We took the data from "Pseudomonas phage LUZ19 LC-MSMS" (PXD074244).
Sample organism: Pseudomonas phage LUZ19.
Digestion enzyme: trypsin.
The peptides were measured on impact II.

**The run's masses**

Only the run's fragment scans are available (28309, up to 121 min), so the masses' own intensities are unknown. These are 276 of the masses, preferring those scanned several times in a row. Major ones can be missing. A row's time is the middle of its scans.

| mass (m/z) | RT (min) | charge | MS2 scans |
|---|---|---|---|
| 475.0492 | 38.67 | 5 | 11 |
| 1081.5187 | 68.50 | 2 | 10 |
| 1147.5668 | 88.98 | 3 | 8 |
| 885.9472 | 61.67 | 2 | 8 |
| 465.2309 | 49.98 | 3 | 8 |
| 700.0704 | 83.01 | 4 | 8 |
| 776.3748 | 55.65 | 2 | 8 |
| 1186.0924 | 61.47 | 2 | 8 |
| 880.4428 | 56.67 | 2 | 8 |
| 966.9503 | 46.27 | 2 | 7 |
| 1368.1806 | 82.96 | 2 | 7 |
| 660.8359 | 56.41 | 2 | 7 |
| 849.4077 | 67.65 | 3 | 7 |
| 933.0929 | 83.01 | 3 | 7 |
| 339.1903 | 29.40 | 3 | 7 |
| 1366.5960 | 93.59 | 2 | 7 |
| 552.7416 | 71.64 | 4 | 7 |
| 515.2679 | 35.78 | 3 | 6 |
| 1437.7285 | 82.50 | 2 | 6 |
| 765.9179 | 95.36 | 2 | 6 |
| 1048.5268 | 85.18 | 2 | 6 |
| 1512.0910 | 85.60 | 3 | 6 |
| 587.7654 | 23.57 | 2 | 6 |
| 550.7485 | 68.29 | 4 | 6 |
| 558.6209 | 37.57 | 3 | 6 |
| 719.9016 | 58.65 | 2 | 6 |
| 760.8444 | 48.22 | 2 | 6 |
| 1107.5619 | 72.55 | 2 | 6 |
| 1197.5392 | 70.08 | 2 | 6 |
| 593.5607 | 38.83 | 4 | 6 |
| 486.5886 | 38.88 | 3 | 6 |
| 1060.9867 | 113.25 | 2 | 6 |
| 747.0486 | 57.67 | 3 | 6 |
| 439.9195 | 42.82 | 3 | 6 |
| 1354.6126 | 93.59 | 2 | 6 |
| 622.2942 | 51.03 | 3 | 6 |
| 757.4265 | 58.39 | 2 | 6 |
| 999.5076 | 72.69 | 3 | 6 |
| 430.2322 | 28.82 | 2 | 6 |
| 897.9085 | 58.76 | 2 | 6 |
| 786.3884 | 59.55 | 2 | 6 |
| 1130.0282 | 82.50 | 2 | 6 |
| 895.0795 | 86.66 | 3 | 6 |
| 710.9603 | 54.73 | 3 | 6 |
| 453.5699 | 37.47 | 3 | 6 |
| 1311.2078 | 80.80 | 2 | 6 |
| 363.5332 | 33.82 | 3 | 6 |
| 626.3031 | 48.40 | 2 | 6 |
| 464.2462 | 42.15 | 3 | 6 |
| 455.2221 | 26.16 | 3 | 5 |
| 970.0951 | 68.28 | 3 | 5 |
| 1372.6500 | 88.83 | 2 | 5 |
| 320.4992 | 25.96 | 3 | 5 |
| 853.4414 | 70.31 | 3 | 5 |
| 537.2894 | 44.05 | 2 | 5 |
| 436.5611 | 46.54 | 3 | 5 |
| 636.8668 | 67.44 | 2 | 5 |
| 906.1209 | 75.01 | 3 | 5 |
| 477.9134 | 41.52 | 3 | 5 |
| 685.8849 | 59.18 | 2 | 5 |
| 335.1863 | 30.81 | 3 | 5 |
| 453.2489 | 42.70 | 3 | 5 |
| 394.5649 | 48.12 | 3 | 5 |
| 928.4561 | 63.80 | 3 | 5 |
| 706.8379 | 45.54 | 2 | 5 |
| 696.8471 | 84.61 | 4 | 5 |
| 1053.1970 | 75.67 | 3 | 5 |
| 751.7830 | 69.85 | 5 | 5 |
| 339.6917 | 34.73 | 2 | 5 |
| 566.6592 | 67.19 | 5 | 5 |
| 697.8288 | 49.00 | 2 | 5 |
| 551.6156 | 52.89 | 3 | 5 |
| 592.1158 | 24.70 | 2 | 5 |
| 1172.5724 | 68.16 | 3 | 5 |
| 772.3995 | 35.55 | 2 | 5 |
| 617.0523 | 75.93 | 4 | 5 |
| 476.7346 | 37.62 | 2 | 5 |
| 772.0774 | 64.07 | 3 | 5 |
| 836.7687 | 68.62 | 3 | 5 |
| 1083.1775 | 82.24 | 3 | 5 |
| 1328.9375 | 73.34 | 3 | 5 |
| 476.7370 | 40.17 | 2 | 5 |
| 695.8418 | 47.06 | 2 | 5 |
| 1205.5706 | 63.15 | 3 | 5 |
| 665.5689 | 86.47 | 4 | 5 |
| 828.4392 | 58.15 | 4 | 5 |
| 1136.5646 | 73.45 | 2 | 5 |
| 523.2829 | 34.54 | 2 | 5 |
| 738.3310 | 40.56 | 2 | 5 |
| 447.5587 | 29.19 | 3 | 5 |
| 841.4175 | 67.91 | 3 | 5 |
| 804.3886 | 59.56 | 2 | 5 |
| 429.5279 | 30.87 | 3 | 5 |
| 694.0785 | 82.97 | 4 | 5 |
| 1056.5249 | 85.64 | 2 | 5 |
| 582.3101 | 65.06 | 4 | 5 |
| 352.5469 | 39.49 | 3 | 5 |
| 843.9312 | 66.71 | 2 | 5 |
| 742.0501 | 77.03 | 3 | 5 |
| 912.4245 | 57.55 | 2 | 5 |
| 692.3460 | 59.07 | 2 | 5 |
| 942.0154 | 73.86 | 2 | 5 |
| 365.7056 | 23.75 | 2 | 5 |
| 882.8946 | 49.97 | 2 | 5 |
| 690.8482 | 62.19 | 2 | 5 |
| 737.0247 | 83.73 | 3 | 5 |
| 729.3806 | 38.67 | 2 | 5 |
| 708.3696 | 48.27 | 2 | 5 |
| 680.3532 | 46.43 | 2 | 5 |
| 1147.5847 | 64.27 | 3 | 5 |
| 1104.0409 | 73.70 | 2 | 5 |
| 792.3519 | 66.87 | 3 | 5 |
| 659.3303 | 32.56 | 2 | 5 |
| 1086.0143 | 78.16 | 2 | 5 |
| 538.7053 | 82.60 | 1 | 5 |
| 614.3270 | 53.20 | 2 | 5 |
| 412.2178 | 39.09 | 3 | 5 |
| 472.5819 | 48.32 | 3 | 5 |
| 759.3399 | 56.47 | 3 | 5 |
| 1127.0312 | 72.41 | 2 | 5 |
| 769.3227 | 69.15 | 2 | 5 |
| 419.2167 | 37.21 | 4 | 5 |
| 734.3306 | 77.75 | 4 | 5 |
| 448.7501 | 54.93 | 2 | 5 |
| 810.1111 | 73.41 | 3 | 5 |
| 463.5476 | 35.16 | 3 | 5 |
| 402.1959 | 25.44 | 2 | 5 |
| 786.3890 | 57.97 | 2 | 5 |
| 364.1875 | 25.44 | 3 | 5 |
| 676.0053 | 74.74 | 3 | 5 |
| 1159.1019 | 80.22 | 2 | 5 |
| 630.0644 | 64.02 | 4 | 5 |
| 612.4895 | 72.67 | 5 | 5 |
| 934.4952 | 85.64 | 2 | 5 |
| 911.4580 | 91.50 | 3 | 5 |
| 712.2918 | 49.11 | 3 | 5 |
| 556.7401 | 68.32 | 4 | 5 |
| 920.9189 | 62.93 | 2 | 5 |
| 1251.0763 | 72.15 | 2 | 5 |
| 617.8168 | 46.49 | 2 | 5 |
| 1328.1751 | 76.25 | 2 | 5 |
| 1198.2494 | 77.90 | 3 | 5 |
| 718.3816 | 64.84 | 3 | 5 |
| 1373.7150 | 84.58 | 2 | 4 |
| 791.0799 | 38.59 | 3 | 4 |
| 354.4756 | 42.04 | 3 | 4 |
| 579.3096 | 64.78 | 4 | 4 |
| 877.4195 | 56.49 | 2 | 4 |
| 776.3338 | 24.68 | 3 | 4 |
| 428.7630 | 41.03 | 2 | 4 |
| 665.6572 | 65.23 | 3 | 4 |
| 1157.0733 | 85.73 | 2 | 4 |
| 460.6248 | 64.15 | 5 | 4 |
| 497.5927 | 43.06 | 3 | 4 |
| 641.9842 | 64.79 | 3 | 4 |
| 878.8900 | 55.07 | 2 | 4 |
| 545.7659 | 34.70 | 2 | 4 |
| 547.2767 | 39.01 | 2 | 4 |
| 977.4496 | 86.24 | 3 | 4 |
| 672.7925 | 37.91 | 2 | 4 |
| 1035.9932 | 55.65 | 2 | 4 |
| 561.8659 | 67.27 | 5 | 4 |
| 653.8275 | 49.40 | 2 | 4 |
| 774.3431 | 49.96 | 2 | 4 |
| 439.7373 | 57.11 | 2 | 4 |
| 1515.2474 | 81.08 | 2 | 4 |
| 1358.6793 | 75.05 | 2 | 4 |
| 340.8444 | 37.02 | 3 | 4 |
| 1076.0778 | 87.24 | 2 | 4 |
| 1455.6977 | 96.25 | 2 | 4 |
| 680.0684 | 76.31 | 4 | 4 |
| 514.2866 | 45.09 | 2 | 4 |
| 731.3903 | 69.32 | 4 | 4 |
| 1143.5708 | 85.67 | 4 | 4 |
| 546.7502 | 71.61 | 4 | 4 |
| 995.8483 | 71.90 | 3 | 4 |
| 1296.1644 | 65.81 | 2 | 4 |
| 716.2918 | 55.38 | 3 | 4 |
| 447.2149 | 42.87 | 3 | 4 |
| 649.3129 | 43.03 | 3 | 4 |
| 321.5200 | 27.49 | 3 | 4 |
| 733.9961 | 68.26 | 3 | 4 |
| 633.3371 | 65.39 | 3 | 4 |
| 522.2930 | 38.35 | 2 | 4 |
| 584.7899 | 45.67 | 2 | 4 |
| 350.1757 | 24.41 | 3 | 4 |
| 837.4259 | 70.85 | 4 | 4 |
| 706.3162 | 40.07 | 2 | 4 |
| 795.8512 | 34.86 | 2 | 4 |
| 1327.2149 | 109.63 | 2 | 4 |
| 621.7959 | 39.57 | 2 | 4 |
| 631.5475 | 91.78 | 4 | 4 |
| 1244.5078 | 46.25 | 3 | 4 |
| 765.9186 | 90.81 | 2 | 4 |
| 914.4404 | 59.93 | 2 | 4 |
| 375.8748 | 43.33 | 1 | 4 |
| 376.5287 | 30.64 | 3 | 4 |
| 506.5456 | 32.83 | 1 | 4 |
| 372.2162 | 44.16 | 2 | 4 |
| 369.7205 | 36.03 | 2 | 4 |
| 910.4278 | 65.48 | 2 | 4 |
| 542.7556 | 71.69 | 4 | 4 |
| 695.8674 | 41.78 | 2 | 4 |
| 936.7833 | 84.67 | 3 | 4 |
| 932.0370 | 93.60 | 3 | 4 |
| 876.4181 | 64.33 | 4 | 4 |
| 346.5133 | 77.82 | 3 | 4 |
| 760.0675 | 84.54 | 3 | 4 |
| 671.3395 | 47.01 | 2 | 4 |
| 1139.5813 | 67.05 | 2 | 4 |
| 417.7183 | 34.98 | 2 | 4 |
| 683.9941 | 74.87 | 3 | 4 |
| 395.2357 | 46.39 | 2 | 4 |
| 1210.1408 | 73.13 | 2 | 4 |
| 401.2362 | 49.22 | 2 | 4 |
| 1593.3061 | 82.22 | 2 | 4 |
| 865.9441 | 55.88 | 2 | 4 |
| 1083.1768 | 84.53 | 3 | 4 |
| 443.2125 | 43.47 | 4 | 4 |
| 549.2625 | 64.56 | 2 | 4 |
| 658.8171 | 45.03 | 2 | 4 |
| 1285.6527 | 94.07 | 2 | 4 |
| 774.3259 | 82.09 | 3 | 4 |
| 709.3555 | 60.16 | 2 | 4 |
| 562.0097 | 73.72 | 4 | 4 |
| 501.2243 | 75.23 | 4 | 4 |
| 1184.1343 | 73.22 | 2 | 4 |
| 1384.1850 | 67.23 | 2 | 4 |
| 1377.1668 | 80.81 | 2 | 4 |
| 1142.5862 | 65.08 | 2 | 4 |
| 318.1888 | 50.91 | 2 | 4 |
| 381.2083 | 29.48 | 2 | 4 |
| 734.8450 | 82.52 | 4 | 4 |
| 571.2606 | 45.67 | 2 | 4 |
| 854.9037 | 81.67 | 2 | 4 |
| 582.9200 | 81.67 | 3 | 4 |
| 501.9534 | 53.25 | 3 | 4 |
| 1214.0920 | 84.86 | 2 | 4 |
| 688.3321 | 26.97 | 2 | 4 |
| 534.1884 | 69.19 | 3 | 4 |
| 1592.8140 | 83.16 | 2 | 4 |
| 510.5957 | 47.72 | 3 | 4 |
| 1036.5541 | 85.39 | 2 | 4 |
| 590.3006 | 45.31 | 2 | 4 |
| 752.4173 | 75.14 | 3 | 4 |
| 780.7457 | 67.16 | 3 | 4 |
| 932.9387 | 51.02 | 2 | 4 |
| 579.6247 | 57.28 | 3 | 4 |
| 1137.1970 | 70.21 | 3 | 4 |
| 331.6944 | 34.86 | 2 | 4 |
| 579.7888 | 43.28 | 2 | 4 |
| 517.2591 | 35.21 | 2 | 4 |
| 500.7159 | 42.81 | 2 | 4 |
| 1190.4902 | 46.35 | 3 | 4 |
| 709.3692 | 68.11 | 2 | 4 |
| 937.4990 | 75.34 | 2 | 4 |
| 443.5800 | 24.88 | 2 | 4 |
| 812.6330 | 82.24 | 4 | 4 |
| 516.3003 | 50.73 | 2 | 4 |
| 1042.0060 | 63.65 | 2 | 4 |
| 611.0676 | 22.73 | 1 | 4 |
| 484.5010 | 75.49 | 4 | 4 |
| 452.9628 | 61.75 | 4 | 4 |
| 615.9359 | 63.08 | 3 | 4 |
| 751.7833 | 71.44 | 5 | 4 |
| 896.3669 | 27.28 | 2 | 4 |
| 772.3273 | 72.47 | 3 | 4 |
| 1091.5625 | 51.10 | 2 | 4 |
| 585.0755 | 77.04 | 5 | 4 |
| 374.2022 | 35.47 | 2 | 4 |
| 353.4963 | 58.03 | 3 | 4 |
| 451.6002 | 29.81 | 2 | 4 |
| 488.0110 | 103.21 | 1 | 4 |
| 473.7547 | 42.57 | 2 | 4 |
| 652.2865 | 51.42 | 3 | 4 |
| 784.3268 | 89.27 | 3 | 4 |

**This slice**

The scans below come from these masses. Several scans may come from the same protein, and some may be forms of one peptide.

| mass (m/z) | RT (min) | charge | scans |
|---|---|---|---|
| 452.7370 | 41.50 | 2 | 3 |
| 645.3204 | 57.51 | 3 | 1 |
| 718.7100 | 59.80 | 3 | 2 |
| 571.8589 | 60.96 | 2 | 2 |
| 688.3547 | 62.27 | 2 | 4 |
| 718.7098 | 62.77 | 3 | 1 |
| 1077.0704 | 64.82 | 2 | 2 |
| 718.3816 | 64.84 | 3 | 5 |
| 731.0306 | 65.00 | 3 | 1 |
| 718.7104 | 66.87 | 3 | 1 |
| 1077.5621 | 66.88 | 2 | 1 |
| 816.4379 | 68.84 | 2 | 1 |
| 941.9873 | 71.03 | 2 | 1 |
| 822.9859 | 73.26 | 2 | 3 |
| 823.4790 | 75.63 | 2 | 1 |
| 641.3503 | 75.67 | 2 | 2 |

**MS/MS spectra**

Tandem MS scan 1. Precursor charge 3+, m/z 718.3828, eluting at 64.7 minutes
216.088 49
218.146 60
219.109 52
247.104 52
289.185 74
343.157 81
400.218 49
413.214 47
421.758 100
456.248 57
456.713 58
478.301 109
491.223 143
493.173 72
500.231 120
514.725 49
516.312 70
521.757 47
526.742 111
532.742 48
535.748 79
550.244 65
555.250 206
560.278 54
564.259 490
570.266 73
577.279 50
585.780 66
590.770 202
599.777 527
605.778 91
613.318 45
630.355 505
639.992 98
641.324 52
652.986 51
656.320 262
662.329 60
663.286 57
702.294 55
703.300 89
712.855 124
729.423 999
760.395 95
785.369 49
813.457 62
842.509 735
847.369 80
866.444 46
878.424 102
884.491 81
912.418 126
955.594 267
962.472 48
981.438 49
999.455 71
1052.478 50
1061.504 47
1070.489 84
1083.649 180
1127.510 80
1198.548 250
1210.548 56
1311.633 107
Best match: GVVEHDFQSAGALLVNNLAAK, probability 99%
Source protein: Head-tail connector protein (gp30, A9J7B4)
Ions assigned: 289.185 (y3+); 516.312 (y5+); 630.355 (y6+); 729.423 (y7+); 842.509 (y8+); 421.758 (y8++); 955.594 (y9+); 478.301 (y9++); 1083.649 (y11+); 912.418 (b8+); 456.713 (b8++); 999.455 (b9+); 500.231 (b9++); 1070.489 (b10+); 535.748 (b10++); 1127.510 (b11+); 564.259 (b11++); 1198.548 (b12+); 599.777 (b12++); 1311.633 (b13+); 656.320 (b13++); 712.855 (b14++); 981.438 (b9-H2O+); 491.223 (b9-H2O++); 1052.478 (b10-H2O+); 526.742 (b10-H2O++); 555.250 (b11-H2O++); 590.770 (b12-H2O++); 413.214 (internal NNLA)

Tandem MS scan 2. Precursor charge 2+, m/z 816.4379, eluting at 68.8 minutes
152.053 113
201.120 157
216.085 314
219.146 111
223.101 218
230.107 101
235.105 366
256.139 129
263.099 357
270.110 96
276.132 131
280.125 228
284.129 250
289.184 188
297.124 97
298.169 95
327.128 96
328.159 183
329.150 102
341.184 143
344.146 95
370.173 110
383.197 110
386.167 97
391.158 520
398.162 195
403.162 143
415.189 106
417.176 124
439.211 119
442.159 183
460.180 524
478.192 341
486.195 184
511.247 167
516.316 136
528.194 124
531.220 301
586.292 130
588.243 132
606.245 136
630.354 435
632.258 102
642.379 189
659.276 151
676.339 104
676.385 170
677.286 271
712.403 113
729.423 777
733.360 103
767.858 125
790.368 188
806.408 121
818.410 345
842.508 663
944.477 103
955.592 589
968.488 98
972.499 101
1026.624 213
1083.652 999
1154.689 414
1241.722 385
Against scan 1, the neutral mass is about 521.27 Da lighter. Shared peaks include that scan's y3+, y5+, y6+, y7+, y8+, y9+ and y11+. Shifted by that mass: that scan's b8+ to 391.158 (b3+ here), b9+ to 478.192 (b4+ here), b11+ to 606.245 (b6+ here), b12+ to 677.286 (b7+ here), b13+ to 790.368 (b8+ here).
Best match: DFQSAGALLVNNLAAK, probability 99%
Source protein: Head-tail connector protein (gp30, A9J7B4)
Ions assigned: 289.184 (y3+); 516.316 (y5+); 630.354 (y6+); 729.423 (y7+); 842.508 (y8+); 955.592 (y9+); 1026.624 (y10+); 1083.652 (y11+); 1154.689 (y12+); 1241.722 (y13+); 263.099 (b2+); 391.158 (b3+); 478.192 (b4+); 606.245 (b6+); 677.286 (b7+); 790.368 (b8+); 201.120 (y2-NH3+); 712.403 (y7-NH3+); 676.385 (y14-H2O++); 460.180 (b4-H2O+); 531.220 (b5-H2O+); 588.243 (b6-H2O+); 659.276 (b7-H2O+); 235.105 (a2+); 276.132 (internal FQ); 328.159 (internal VNN)

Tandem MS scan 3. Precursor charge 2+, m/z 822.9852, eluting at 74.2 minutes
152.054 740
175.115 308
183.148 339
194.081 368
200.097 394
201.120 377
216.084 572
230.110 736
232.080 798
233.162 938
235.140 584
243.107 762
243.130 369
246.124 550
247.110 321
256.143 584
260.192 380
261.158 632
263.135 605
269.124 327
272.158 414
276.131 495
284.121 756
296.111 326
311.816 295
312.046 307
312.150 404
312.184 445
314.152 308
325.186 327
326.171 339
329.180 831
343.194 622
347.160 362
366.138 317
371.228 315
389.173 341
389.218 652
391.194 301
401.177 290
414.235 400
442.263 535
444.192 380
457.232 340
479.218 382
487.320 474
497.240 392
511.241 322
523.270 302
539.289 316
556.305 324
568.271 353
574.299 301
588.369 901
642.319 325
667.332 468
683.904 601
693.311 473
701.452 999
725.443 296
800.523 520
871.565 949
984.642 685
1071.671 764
Best match: LFQNASLAVLTQVIK, probability 99%
Source protein: Head-tail connector protein (gp30, A9J7B4)
Ions assigned: 260.192 (y2+); 487.320 (y4+); 588.369 (y5+); 701.452 (y6+); 800.523 (y7+); 871.565 (y8+); 984.642 (y9+); 1071.671 (y10+); 261.158 (b2+); 389.218 (b3+); 574.299 (b5+); 683.904 (y13-H2O++); 233.162 (a2+); 272.158 (internal ASL); 325.186 (internal LTQ-H2O); 329.180 (internal TQV); 343.194 (internal LTQ); 371.228 (internal SLAV); 401.177 (internal QNAS); 442.263 (internal VLTQ)

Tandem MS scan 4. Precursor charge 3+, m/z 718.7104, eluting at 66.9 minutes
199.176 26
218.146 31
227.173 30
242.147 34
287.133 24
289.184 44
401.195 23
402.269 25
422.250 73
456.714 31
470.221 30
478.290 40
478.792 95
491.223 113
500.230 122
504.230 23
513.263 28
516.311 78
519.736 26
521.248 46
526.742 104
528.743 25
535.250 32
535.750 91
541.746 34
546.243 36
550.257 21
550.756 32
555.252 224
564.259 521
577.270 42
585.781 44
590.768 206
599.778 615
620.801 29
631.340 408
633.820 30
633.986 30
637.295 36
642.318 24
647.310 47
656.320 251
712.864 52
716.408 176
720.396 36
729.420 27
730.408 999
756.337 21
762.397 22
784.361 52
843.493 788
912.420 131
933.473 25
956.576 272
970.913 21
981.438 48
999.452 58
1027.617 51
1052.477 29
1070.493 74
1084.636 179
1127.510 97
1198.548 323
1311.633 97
Against scan 1, this peptide measures about 0.98 Da heavier. The peaks in common include scan 1's b11++, b12+, b12++, b13+, b13++, b14++, y3+ and y5+. Moved by the same mass, divided by the ion's charge: that scan's y6+ to 631.340, y7+ to 730.408, y8+ to 843.493, y8++ to 422.250, y9+ to 956.576.
Best match: GVVEHDFQSAGALLVN[Deamidated]NLAAK, probability 95%
Source protein: Head-tail connector protein (gp30, A9J7B4)
Ions assigned: 289.184 (y3+); 402.269 (y4+); 516.311 (y5+); 631.340 (y6+); 730.408 (y7+); 843.493 (y8+); 422.250 (y8++); 956.576 (y9+); 478.792 (y9++); 1027.617 (y10+); 1084.636 (y11+); 637.295 (b6+); 784.361 (b7+); 912.420 (b8+); 456.714 (b8++); 999.452 (b9+); 500.230 (b9++); 1070.493 (b10+); 535.750 (b10++); 1127.510 (b11+); 564.259 (b11++); 1198.548 (b12+); 599.778 (b12++); 1311.633 (b13+); 656.320 (b13++); 712.864 (b14++); 762.397 (b15++); 933.473 (b18++); 981.438 (b9-H2O+); 491.223 (b9-H2O++); 1052.477 (b10-H2O+); 526.742 (b10-H2O++); 555.252 (b11-H2O++); 590.768 (b12-H2O++); 647.310 (b13-H2O++); 227.173 (internal LL); 287.133 (internal QSA)

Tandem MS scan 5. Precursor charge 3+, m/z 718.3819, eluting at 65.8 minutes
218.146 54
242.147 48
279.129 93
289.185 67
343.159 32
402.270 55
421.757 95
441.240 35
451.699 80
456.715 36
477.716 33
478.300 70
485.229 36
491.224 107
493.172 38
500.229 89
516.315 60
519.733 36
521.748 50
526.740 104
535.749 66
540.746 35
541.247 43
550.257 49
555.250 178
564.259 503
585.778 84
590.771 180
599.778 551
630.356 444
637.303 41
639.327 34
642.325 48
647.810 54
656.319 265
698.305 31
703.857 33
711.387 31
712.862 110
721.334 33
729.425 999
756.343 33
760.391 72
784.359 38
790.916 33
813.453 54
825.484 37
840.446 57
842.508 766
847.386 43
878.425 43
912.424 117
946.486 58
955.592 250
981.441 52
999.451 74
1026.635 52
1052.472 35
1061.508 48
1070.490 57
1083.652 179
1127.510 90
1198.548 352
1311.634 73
The same precursor as scan 1. The peaks in common include scan 1's y5+, y6+, y7+, y8+, y8++, y9+, y9++ and y11+.
Best match: GVVEHDFQSAGALLVNNLAAK, probability 99%
Source protein: Head-tail connector protein (gp30, A9J7B4)
Ions assigned: 289.185 (y3+); 402.270 (y4+); 516.315 (y5+); 630.356 (y6+); 729.425 (y7+); 842.508 (y8+); 421.757 (y8++); 955.592 (y9+); 478.300 (y9++); 1026.635 (y10+); 1083.652 (y11+); 784.359 (b7+); 912.424 (b8+); 456.715 (b8++); 999.451 (b9+); 500.229 (b9++); 1070.490 (b10+); 535.749 (b10++); 1127.510 (b11+); 564.259 (b11++); 1198.548 (b12+); 599.778 (b12++); 1311.634 (b13+); 656.319 (b13++); 712.862 (b14++); 825.484 (y8-NH3+); 981.441 (b9-H2O+); 491.224 (b9-H2O++); 1052.472 (b10-H2O+); 526.740 (b10-H2O++); 555.250 (b11-H2O++); 590.771 (b12-H2O++); 647.810 (b13-NH3++); 703.857 (b14-H2O++)

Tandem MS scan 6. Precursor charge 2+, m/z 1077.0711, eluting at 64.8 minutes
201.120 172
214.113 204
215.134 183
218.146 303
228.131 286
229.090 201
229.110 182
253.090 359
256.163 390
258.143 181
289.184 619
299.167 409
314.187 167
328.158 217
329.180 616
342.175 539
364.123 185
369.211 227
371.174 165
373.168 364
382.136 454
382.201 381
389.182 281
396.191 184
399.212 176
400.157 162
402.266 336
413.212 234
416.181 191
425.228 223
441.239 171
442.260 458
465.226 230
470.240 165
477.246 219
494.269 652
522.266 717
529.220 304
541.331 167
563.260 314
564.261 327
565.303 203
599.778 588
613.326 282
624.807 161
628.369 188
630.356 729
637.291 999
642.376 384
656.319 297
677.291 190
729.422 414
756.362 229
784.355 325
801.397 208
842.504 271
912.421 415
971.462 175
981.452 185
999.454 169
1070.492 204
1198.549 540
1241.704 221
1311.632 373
The same neutral mass as scan 1, in a different charge state and at about the same time. The peaks in common include scan 1's b12+, b12++, b13+, b13++, y3+, y6+, y7+ and y8+.
Best match: GVVEHDFQSAGALLVNNLAAK, probability 99%
Source protein: Head-tail connector protein (gp30, A9J7B4)
Ions assigned: 218.146 (y2+); 289.184 (y3+); 402.266 (y4+); 630.356 (y6+); 729.422 (y7+); 842.504 (y8+); 1241.704 (y13+); 256.163 (b3+); 522.266 (b5+); 637.291 (b6+); 784.355 (b7+); 912.421 (b8+); 999.454 (b9+); 1070.492 (b10+); 564.261 (b11++); 1198.549 (b12+); 599.778 (b12++); 1311.632 (b13+); 656.319 (b13++); 201.120 (y2-NH3+); 613.326 (y6-NH3+); 981.452 (b9-H2O+); 494.269 (a5+); 756.362 (a7+); 971.462 (a9+); 228.131 (internal NL); 342.175 (internal NNL); 364.123 (internal EHD-H2O); 382.136 (internal EHD); 413.212 (internal NNLA)

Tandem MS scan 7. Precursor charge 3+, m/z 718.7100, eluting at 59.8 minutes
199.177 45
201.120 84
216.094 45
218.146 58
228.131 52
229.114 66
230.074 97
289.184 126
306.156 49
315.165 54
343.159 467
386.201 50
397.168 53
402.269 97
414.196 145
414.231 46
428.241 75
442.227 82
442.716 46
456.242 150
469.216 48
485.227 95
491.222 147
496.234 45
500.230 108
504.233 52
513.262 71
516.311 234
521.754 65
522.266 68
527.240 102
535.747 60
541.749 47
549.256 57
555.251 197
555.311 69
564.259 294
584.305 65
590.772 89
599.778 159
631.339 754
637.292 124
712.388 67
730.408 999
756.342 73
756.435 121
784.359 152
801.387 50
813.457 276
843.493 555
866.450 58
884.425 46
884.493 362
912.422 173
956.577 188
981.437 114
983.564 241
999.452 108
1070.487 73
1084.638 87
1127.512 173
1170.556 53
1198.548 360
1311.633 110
Same precursor as scan 4, but 7 min earlier. Recurring here: scan 4's y3+, y4+, y5+, y6+, y7+, y8+, y9+ and y11+.
Best match: GVVEHDFQSAGALLVN[Deamidated]NLAAK, probability 95%
Source protein: Head-tail connector protein (gp30, A9J7B4)
Ions assigned: 289.184 (y3+); 402.269 (y4+); 516.311 (y5+); 631.339 (y6+); 730.408 (y7+); 843.493 (y8+); 956.577 (y9+); 1084.638 (y11+); 522.266 (b5+); 637.292 (b6+); 784.359 (b7+); 912.422 (b8+); 999.452 (b9+); 500.230 (b9++); 1070.487 (b10+); 535.747 (b10++); 1127.512 (b11+); 564.259 (b11++); 1198.548 (b12+); 599.778 (b12++); 1311.633 (b13+); 981.437 (b9-H2O+); 491.222 (b9-H2O++); 527.240 (b10-NH3++); 555.251 (b11-H2O++); 590.772 (b12-H2O++); 884.425 (a8+); 1170.556 (a12+); 343.159 (internal N[Deamidated]NL); 414.196 (internal N[Deamidated]NLA); 442.227 (internal LVN[Deamidated]N)

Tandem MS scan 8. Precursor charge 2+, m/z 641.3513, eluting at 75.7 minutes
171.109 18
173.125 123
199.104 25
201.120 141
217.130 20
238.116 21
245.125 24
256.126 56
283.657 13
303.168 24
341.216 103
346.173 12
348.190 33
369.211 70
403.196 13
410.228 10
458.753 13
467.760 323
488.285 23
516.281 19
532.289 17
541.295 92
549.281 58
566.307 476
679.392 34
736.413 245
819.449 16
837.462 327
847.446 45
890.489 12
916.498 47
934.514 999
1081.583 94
Best match: SLFPTGIPFFR, probability 99%
Source protein: Head-tail connector protein (gp30, A9J7B4)
Ions assigned: 566.307 (y4+); 679.392 (y5+); 736.413 (y6+); 837.462 (y7+); 934.514 (y8+); 467.760 (y8++); 1081.583 (y9+); 541.295 (y9++); 348.190 (b3+); 549.281 (y4-NH3+); 819.449 (y7-H2O+); 410.228 (y7-H2O++); 916.498 (y8-H2O+); 458.753 (y8-H2O++); 532.289 (y9-H2O++); 346.173 (internal FPT); 369.211 (internal PTGI); 403.196 (internal FPTG)

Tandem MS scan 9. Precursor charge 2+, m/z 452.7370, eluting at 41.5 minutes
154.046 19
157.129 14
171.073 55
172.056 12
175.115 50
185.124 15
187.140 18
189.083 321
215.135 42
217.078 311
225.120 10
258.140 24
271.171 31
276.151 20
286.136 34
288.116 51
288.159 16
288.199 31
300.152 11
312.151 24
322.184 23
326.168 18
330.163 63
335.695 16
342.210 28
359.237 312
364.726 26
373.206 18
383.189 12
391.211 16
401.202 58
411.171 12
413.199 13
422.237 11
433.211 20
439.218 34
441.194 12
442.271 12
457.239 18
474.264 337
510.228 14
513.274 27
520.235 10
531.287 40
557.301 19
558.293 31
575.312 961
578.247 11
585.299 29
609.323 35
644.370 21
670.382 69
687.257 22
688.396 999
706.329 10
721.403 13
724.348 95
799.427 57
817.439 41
Best match: SELTDAIR, probability 99%
Source protein: Head-tail connector protein (gp30, A9J7B4)
Ions assigned: 175.115 (y1+); 288.199 (y2+); 359.237 (y3+); 474.264 (y4+); 575.312 (y5+); 288.159 (y5++); 688.396 (y6+); 817.439 (y7+); 217.078 (b2+); 330.163 (b3+); 271.171 (y2-NH3+); 342.210 (y3-NH3+); 457.239 (y4-NH3+); 557.301 (y5-H2O+); 670.382 (y6-H2O+); 335.695 (y6-H2O++); 799.427 (y7-H2O+); 312.151 (b3-H2O+); 413.199 (b4-H2O+); 189.083 (a2+); 288.116 (internal TDA); 300.152 (internal DAI); 401.202 (internal LTDA)

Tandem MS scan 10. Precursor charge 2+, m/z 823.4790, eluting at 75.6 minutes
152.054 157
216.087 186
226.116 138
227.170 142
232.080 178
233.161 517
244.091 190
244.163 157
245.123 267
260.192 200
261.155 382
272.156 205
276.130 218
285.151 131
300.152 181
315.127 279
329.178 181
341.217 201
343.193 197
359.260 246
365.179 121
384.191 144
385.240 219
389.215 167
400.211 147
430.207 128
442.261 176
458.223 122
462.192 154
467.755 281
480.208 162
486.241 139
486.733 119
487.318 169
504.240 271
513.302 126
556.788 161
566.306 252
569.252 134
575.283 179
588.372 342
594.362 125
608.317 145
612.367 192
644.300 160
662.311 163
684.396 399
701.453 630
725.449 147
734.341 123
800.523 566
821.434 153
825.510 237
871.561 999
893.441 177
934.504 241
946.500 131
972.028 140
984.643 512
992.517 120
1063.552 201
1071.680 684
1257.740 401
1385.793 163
Against scan 3, the neutral mass is about 0.99 Da heavier. Recurring here: that scan's y2+, y4+, y5+, y6+, y7+, y8+, y9+ and y10+. Moved by the same mass: scan 3's b5+ to 575.283.
Best match: LFQN[Deamidated]ASLAVLTQVIK, probability 99%
Source protein: Head-tail connector protein (gp30, A9J7B4)
Ions assigned: 260.192 (y2+); 359.260 (y3+); 487.318 (y4+); 588.372 (y5+); 701.453 (y6+); 800.523 (y7+); 871.561 (y8+); 984.643 (y9+); 1071.680 (y10+); 1257.740 (y12+); 1385.793 (y13+); 261.155 (b2+); 389.215 (b3+); 504.240 (b4+); 575.283 (b5+); 662.311 (b6+); 684.396 (y13-H2O++); 486.241 (b4-H2O+); 644.300 (b6-H2O+); 233.161 (a2+); 244.091 (internal QN[Deamidated]); 315.127 (internal QN[Deamidated]A); 329.178 (internal TQV); 341.217 (internal QVI); 343.193 (internal LTQ); 385.240 (internal AVLT); 442.261 (internal VLTQ)

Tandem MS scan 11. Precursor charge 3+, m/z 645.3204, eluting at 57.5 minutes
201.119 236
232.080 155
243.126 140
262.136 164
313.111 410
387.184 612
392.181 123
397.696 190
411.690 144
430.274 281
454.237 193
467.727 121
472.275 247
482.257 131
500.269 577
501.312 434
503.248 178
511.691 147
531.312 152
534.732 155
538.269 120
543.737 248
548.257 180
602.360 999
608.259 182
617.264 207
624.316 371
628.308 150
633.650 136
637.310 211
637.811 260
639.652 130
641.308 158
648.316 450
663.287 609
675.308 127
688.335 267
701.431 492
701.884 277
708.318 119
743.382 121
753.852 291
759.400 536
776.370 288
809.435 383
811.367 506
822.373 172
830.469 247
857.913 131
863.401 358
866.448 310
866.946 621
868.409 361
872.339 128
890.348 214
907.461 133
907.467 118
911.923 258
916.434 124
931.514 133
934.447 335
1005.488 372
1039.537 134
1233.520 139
Best match: EADSRDTDITEVTAALAR, probability 90%
Source protein: Head-tail connector protein (gp30, A9J7B4)
Ions assigned: 430.274 (y4+); 501.312 (y5+); 602.360 (y6+); 701.431 (y7+); 830.469 (y8+); 931.514 (y9+); 890.348 (b8+); 1233.520 (b11+); 617.264 (b11++); 872.339 (b8-H2O+); 543.737 (b10-H2O++); 608.259 (b11-H2O++); 708.318 (b13-H2O++)

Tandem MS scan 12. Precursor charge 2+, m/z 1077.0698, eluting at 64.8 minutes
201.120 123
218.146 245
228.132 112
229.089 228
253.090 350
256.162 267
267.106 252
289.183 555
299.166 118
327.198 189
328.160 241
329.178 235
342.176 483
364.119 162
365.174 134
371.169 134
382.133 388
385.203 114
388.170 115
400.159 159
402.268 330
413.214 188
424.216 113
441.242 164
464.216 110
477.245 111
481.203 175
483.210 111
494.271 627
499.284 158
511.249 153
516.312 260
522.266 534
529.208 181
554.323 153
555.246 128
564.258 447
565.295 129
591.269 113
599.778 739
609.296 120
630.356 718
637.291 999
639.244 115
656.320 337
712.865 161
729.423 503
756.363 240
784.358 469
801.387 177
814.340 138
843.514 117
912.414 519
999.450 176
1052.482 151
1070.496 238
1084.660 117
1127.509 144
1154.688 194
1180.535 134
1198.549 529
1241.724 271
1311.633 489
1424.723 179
Same neutral mass as scan 5, in a different charge state. The peaks in common include scan 5's b13+, b13++, b14++, y3+, y4+, y5+, y6+ and y7+.
Best match: GVVEHDFQSAGALLVNNLAAK, probability 99%
Source protein: Head-tail connector protein (gp30, A9J7B4)
Ions assigned: 218.146 (y2+); 289.183 (y3+); 402.268 (y4+); 516.312 (y5+); 630.356 (y6+); 729.423 (y7+); 1154.688 (y12+); 1241.724 (y13+); 256.162 (b3+); 385.203 (b4+); 522.266 (b5+); 637.291 (b6+); 784.358 (b7+); 912.414 (b8+); 999.450 (b9+); 1070.496 (b10+); 1127.509 (b11+); 564.258 (b11++); 1198.549 (b12+); 599.778 (b12++); 1311.633 (b13+); 656.320 (b13++); 1424.723 (b14+); 712.865 (b14++); 201.120 (y2-NH3+); 499.284 (y5-NH3+); 1052.482 (b10-H2O+); 555.246 (b11-H2O++); 1180.535 (b12-H2O+); 591.269 (b12-NH3++); 494.271 (a5+); 609.296 (a6+); 756.363 (a7+); 228.132 (internal NL); 253.090 (internal HD); 267.106 (internal EH); 328.160 (internal VNN); 342.176 (internal NNL); 382.133 (internal EHD); 400.159 (internal HDF); 413.214 (internal NNLA); 441.242 (internal LVNN); 481.203 (internal VEHD)

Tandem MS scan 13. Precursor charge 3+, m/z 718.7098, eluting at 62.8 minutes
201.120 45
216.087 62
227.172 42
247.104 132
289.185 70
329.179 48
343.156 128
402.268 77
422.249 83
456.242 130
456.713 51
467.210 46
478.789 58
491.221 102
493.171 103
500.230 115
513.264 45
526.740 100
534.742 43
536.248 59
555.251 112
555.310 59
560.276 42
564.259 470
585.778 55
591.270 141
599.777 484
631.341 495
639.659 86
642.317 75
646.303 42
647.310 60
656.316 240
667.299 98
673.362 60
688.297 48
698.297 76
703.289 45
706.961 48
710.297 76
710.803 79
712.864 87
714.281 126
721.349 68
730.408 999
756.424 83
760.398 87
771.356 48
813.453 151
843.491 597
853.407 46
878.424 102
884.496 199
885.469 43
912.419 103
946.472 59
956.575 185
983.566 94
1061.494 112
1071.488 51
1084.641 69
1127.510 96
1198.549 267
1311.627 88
Same precursor as scan 7, but 3 min later. A modification may sit on another residue here, which would move the fragments between the two sites. The peaks in common include scan 7's b13+, y3+, y4+, y6+, y7+, y8+, y9+ and y11+.
Best match: GVVEHDFQSAGALLVNN[Deamidated]LAAK, probability 55% or GVVEHDFQSAGALLVN[Deamidated]NLAAK, probability 40%
Source protein: Head-tail connector protein (gp30, A9J7B4)
Ions assigned (top candidate): 289.185 (y3+); 402.268 (y4+); 631.341 (y6+); 730.408 (y7+); 843.491 (y8+); 422.249 (y8++); 956.575 (y9+); 478.789 (y9++); 1084.641 (y11+); 885.469 (y17++); 912.419 (b8+); 456.713 (b8++); 500.230 (b9++); 1127.510 (b11+); 564.259 (b11++); 1198.549 (b12+); 599.777 (b12++); 1311.627 (b13+); 656.316 (b13++); 712.864 (b14++); 201.120 (y2-NH3+); 491.221 (b9-H2O++); 526.740 (b10-H2O++); 555.251 (b11-H2O++); 591.270 (b12-NH3++); 647.310 (b13-H2O++)

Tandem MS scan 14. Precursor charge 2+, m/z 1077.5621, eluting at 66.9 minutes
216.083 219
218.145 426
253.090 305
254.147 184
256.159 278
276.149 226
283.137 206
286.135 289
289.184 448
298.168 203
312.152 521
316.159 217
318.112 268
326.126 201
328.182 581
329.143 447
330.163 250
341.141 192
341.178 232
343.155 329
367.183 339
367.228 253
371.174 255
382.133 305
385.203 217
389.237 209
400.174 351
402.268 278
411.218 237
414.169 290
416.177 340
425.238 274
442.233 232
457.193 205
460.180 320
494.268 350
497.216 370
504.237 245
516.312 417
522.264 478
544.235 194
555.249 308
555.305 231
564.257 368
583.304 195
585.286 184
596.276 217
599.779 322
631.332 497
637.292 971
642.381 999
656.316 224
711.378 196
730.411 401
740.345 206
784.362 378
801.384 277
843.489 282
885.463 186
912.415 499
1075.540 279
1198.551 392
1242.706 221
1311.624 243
Same neutral mass as scan 4, in a different charge state and at about the same time. The peaks in common include scan 4's b13+, b13++, y3+, y4+, y5+, y6+, y7+ and y8+.
Best match: GVVEHDFQSAGALLVN[Deamidated]NLAAK, probability 98%
Source protein: Head-tail connector protein (gp30, A9J7B4)
Ions assigned: 289.184 (y3+); 402.268 (y4+); 516.312 (y5+); 631.332 (y6+); 730.411 (y7+); 843.489 (y8+); 1242.706 (y13+); 885.463 (y17++); 385.203 (b4+); 522.264 (b5+); 637.292 (b6+); 784.362 (b7+); 912.415 (b8+); 564.257 (b11++); 1198.551 (b12+); 599.779 (b12++); 1311.624 (b13+); 656.316 (b13++); 555.249 (b11-H2O++); 494.268 (a5+); 328.182 (internal VVE); 329.143 (internal VN[Deamidated]N); 382.133 (internal EHD)

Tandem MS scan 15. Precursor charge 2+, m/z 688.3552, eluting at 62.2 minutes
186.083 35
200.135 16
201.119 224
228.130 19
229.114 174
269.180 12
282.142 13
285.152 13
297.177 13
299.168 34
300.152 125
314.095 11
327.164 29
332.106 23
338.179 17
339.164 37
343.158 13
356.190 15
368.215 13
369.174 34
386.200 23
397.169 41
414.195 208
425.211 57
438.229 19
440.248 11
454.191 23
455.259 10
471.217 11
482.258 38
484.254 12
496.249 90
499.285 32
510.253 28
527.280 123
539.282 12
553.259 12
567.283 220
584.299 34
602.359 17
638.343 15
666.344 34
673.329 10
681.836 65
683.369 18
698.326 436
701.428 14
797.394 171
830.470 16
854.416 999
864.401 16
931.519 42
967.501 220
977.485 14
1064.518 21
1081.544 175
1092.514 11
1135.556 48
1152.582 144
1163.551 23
Compared with scan 11, the neutral mass is about 558.24 Da lighter. The peaks in common include scan 11's y6+, y7+, y8+ and y9+. Shifted by that mass: that scan's b8+ to 332.106 (b3+ here).
Best match: DTDITEVTAALAR, probability 90%
Source protein: Head-tail connector protein (gp30, A9J7B4)
Ions assigned: 602.359 (y6+); 701.428 (y7+); 830.470 (y8+); 931.519 (y9+); 332.106 (b3+); 314.095 (b3-H2O+)

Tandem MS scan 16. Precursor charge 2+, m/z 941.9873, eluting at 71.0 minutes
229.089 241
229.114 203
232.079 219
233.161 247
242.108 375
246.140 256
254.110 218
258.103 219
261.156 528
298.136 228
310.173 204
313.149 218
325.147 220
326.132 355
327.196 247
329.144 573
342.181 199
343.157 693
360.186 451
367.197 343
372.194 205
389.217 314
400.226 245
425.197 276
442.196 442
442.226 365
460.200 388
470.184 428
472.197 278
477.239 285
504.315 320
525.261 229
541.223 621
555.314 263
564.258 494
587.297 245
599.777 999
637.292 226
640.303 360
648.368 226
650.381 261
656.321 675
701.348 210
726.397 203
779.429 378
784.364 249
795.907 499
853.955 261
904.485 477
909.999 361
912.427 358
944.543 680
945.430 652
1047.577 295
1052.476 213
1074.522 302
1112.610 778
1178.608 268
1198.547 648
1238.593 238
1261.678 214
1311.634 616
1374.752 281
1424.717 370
Relative to scan 5, the neutral mass is about 270.16 Da lighter. Recurring here: that scan's b7+, b8+, b11++, b12+, b12++, b13+ and b13++. Moved by the same mass: scan 5's y6+ to 360.186 (y3+ here).
Best match: GVVEHDFQSAGALLVNNL, probability 99%
Source protein: Head-tail connector protein (gp30, A9J7B4)
Ions assigned: 246.140 (y2+); 360.186 (y3+); 637.292 (b6+); 784.364 (b7+); 912.427 (b8+); 564.258 (b11++); 1198.547 (b12+); 599.777 (b12++); 1311.634 (b13+); 656.321 (b13++); 1424.717 (b14+); 229.114 (y2-NH3+); 343.157 (y3-NH3+); 442.226 (y4-NH3+); 555.314 (y5-NH3+); 367.197 (b4-H2O+); 1052.476 (b10-H2O+)

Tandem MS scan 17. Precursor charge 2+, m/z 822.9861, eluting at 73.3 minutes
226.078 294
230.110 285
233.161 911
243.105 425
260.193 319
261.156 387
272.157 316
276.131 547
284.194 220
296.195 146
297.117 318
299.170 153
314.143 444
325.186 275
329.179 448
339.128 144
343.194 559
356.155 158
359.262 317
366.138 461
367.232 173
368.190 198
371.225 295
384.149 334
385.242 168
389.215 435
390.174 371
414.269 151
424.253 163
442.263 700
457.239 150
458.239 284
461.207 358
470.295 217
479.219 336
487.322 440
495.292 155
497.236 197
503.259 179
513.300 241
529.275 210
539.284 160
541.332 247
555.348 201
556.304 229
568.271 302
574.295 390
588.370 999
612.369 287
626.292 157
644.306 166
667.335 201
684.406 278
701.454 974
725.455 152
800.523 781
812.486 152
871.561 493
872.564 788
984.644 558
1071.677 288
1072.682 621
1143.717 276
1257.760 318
The same precursor as scan 3. Shared peaks include scan 3's y2+, y4+, y5+, y6+, y7+, y8+, y9+ and y10+.
Best match: LFQNASLAVLTQVIK, probability 99%
Source protein: Head-tail connector protein (gp30, A9J7B4)
Ions assigned: 260.193 (y2+); 359.262 (y3+); 487.322 (y4+); 588.370 (y5+); 701.454 (y6+); 800.523 (y7+); 871.561 (y8+); 984.644 (y9+); 1071.677 (y10+); 261.156 (b2+); 389.215 (b3+); 503.259 (b4+); 574.295 (b5+); 470.295 (y4-NH3+); 684.406 (y13-NH3++); 644.306 (b6-NH3+); 233.161 (a2+); 284.194 (internal LAV); 314.143 (internal QNA); 325.186 (internal LTQ-H2O); 329.179 (internal TQV); 343.194 (internal LTQ); 371.225 (internal SLAV); 385.242 (internal AVLT); 390.174 (internal FQN); 442.263 (internal VLTQ)

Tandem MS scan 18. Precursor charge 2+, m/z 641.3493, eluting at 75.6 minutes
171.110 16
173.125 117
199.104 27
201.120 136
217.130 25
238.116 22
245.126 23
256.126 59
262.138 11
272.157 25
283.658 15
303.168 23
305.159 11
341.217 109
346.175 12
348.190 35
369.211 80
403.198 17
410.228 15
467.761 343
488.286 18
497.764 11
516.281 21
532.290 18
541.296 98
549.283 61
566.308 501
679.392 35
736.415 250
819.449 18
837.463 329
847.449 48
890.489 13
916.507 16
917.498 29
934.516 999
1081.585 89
Same precursor as scan 8 and at about the same time. Recurring here: scan 8's y4+, y5+, y6+, y7+, y8+, y8++, y9+ and y9++.
Best match: SLFPTGIPFFR, probability 99%
Source protein: Head-tail connector protein (gp30, A9J7B4)
Ions assigned: 566.308 (y4+); 679.392 (y5+); 736.415 (y6+); 837.463 (y7+); 934.516 (y8+); 467.761 (y8++); 1081.585 (y9+); 541.296 (y9++); 348.190 (b3+); 305.159 (y2-NH3+); 549.283 (y4-NH3+); 819.449 (y7-H2O+); 410.228 (y7-H2O++); 916.507 (y8-H2O+); 917.498 (y8-NH3+); 532.290 (y9-H2O++); 346.175 (internal FPT); 369.211 (internal PTGI); 403.198 (internal FPTG)

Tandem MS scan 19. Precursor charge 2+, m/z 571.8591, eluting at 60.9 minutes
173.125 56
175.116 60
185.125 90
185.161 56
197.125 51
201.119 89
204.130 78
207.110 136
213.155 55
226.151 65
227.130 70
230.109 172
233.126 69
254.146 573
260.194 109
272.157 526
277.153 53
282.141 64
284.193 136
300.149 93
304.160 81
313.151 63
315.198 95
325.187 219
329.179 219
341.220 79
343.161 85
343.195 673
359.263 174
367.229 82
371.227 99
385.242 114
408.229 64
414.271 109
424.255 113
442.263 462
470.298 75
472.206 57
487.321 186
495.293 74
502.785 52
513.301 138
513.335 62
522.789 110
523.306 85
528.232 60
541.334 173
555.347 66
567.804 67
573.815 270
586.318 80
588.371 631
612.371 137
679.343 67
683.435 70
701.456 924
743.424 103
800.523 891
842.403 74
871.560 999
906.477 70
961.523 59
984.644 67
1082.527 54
Relative to scan 3, this peptide measures about 502.25 Da lighter. The peaks in common include that scan's y2+, y4+, y5+, y6+, y7+, y8+ and y9+.
Best match: ASLAVLTQVIK, probability 99%
Source protein: Head-tail connector protein (gp30, A9J7B4)
Ions assigned: 260.194 (y2+); 359.263 (y3+); 487.321 (y4+); 588.371 (y5+); 701.456 (y6+); 800.523 (y7+); 871.560 (y8+); 984.644 (y9+); 272.157 (b3+); 343.195 (b4+); 442.263 (b5+); 555.347 (b6+); 470.298 (y4-NH3+); 683.435 (y6-H2O+); 254.146 (b3-H2O+); 325.187 (b4-H2O+); 424.255 (b5-H2O+); 414.271 (a5+); 185.125 (internal LA); 284.193 (internal LAV); 329.179 (internal TQV); 371.227 (internal SLAV); 385.242 (internal AVLT)

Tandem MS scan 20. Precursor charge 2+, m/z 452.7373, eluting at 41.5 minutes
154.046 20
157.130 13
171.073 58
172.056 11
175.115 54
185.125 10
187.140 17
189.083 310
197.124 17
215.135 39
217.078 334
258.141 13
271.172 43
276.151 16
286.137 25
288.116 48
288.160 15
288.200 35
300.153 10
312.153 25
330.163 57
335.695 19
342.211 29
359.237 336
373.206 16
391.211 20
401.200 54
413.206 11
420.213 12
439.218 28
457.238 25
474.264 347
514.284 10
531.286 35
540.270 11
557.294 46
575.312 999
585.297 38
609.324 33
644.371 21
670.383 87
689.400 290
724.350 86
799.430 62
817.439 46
The same precursor as scan 9 and at about the same time. The peaks in common include that scan's b3+, y1+, y2+, y3+, y4+, y5+, y5++ and y7+.
Best match: SELTDAIR, probability 99%
Source protein: Head-tail connector protein (gp30, A9J7B4)
Ions assigned: 175.115 (y1+); 288.200 (y2+); 359.237 (y3+); 474.264 (y4+); 575.312 (y5+); 288.160 (y5++); 817.439 (y7+); 217.078 (b2+); 330.163 (b3+); 271.172 (y2-NH3+); 342.211 (y3-NH3+); 457.238 (y4-NH3+); 557.294 (y5-H2O+); 670.383 (y6-H2O+); 335.695 (y6-H2O++); 799.430 (y7-H2O+); 312.153 (b3-H2O+); 413.206 (b4-H2O+); 189.083 (a2+); 288.116 (internal TDA); 300.153 (internal DAI); 401.200 (internal LTDA)

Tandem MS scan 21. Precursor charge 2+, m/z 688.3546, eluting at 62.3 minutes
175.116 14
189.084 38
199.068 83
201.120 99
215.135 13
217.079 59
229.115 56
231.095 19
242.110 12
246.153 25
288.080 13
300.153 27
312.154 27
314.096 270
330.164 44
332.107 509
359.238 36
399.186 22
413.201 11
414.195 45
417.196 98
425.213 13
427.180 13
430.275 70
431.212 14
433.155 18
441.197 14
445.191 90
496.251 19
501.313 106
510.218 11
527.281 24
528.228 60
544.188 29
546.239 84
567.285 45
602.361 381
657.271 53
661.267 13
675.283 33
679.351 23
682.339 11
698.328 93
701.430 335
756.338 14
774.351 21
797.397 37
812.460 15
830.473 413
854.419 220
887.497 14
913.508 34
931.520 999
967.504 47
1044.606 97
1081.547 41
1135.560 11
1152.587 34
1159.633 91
The same precursor as scan 15 and at about the same time. Recurring here: scan 15's b3+, y6+, y7+, y8+ and y9+.
Best match: DTDITEVTAALAR, probability 99%
Source protein: Head-tail connector protein (gp30, A9J7B4)
Ions assigned: 175.116 (y1+); 246.153 (y2+); 359.238 (y3+); 430.275 (y4+); 501.313 (y5+); 602.361 (y6+); 701.430 (y7+); 830.473 (y8+); 931.520 (y9+); 1044.606 (y10+); 1159.633 (y11+); 217.079 (b2+); 332.107 (b3+); 445.191 (b4+); 546.239 (b5+); 675.283 (b6+); 774.351 (b7+); 812.460 (y8-H2O+); 913.508 (y9-H2O+); 199.068 (b2-H2O+); 314.096 (b3-H2O+); 427.180 (b4-H2O+); 528.228 (b5-H2O+); 657.271 (b6-H2O+); 756.338 (b7-H2O+); 189.084 (a2+); 417.196 (a4+); 679.351 (precursor-H2O++); 229.115 (internal DI); 312.154 (internal TDI-H2O); 330.164 (internal TDI); 431.212 (internal TDIT)

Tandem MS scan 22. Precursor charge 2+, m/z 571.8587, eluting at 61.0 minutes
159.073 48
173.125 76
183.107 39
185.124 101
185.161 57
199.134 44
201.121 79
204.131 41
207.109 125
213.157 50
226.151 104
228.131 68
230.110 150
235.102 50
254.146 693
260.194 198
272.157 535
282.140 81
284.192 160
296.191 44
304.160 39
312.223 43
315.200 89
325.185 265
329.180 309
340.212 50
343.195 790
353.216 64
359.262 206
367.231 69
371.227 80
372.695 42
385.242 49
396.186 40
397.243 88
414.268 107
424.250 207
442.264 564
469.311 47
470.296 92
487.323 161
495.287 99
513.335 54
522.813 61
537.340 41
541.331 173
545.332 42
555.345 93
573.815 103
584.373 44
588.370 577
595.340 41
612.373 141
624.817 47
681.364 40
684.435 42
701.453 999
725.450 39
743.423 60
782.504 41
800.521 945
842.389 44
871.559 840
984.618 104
The same precursor as scan 19 and at about the same time. Recurring here: scan 19's b6+, y2+, y3+, y4+, y5+, y6+, y7+ and y8+.
Best match: ASLAVLTQVIK, probability 99%
Source protein: Head-tail connector protein (gp30, A9J7B4)
Ions assigned: 260.194 (y2+); 359.262 (y3+); 487.323 (y4+); 588.370 (y5+); 701.453 (y6+); 800.521 (y7+); 871.559 (y8+); 159.073 (b2+); 272.157 (b3+); 343.195 (b4+); 442.264 (b5+); 555.345 (b6+); 469.311 (y4-H2O+); 470.296 (y4-NH3+); 684.435 (y6-NH3+); 782.504 (y7-H2O+); 254.146 (b3-H2O+); 325.185 (b4-H2O+); 424.250 (b5-H2O+); 537.340 (b6-H2O+); 315.200 (a4+); 414.268 (a5+); 201.121 (internal SL); 213.157 (internal VL); 228.131 (internal QV); 329.180 (internal TQV); 371.227 (internal SLAV); 385.242 (internal AVLT)

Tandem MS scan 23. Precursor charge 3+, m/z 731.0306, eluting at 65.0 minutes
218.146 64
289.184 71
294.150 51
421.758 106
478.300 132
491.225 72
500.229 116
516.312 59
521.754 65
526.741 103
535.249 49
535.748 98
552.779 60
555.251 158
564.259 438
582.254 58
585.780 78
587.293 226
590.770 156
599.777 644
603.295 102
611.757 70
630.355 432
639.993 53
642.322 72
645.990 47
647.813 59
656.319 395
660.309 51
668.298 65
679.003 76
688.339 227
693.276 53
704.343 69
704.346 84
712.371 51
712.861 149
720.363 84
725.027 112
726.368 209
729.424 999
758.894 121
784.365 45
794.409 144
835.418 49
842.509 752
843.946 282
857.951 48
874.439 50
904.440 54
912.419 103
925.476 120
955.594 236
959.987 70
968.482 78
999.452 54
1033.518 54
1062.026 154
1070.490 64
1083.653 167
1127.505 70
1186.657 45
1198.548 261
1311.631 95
Best match: no confident match

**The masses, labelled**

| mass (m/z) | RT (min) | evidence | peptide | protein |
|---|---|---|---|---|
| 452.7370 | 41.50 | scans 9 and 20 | SELTDAIR | gp30 |
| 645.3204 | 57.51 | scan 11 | EADSRDTDITEVTAALAR | gp30 |
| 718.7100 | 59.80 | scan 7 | GVVEHDFQSAGALLVN[Deamidated]NLAAK | gp30 |
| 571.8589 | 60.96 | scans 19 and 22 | ASLAVLTQVIK | gp30 |
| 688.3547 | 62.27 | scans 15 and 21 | DTDITEVTAALAR | gp30 |
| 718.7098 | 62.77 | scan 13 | GVVEHDFQSAGALLVNN[Deamidated]LAAK (site uncertain) | gp30 |
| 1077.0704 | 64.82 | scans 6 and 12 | GVVEHDFQSAGALLVNNLAAK | gp30 |
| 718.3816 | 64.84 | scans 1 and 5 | GVVEHDFQSAGALLVNNLAAK | gp30 |
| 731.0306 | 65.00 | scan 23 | unassigned | - |
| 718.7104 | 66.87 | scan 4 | GVVEHDFQSAGALLVN[Deamidated]NLAAK | gp30 |
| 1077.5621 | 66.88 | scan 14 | GVVEHDFQSAGALLVN[Deamidated]NLAAK | gp30 |
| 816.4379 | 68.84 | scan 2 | DFQSAGALLVNNLAAK | gp30 |
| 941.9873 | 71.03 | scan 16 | GVVEHDFQSAGALLVNNL | gp30 |
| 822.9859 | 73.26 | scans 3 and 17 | LFQNASLAVLTQVIK | gp30 |
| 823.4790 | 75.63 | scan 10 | LFQN[Deamidated]ASLAVLTQVIK | gp30 |
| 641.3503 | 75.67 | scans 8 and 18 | SLFPTGIPFFR | gp30 |

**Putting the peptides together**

- Scans 1, 2, 3, 4, 5, 6, 7, 8, 9, 10, 11, 12, 13, 14, 15, 16, 17, 18, 19, 20, 21 and 22: 9 peptides of Head-tail connector protein (gp30, A9J7B4). These scans cover residues 42-62, 66-84, 86-103 and 112-126 of its 510 residues.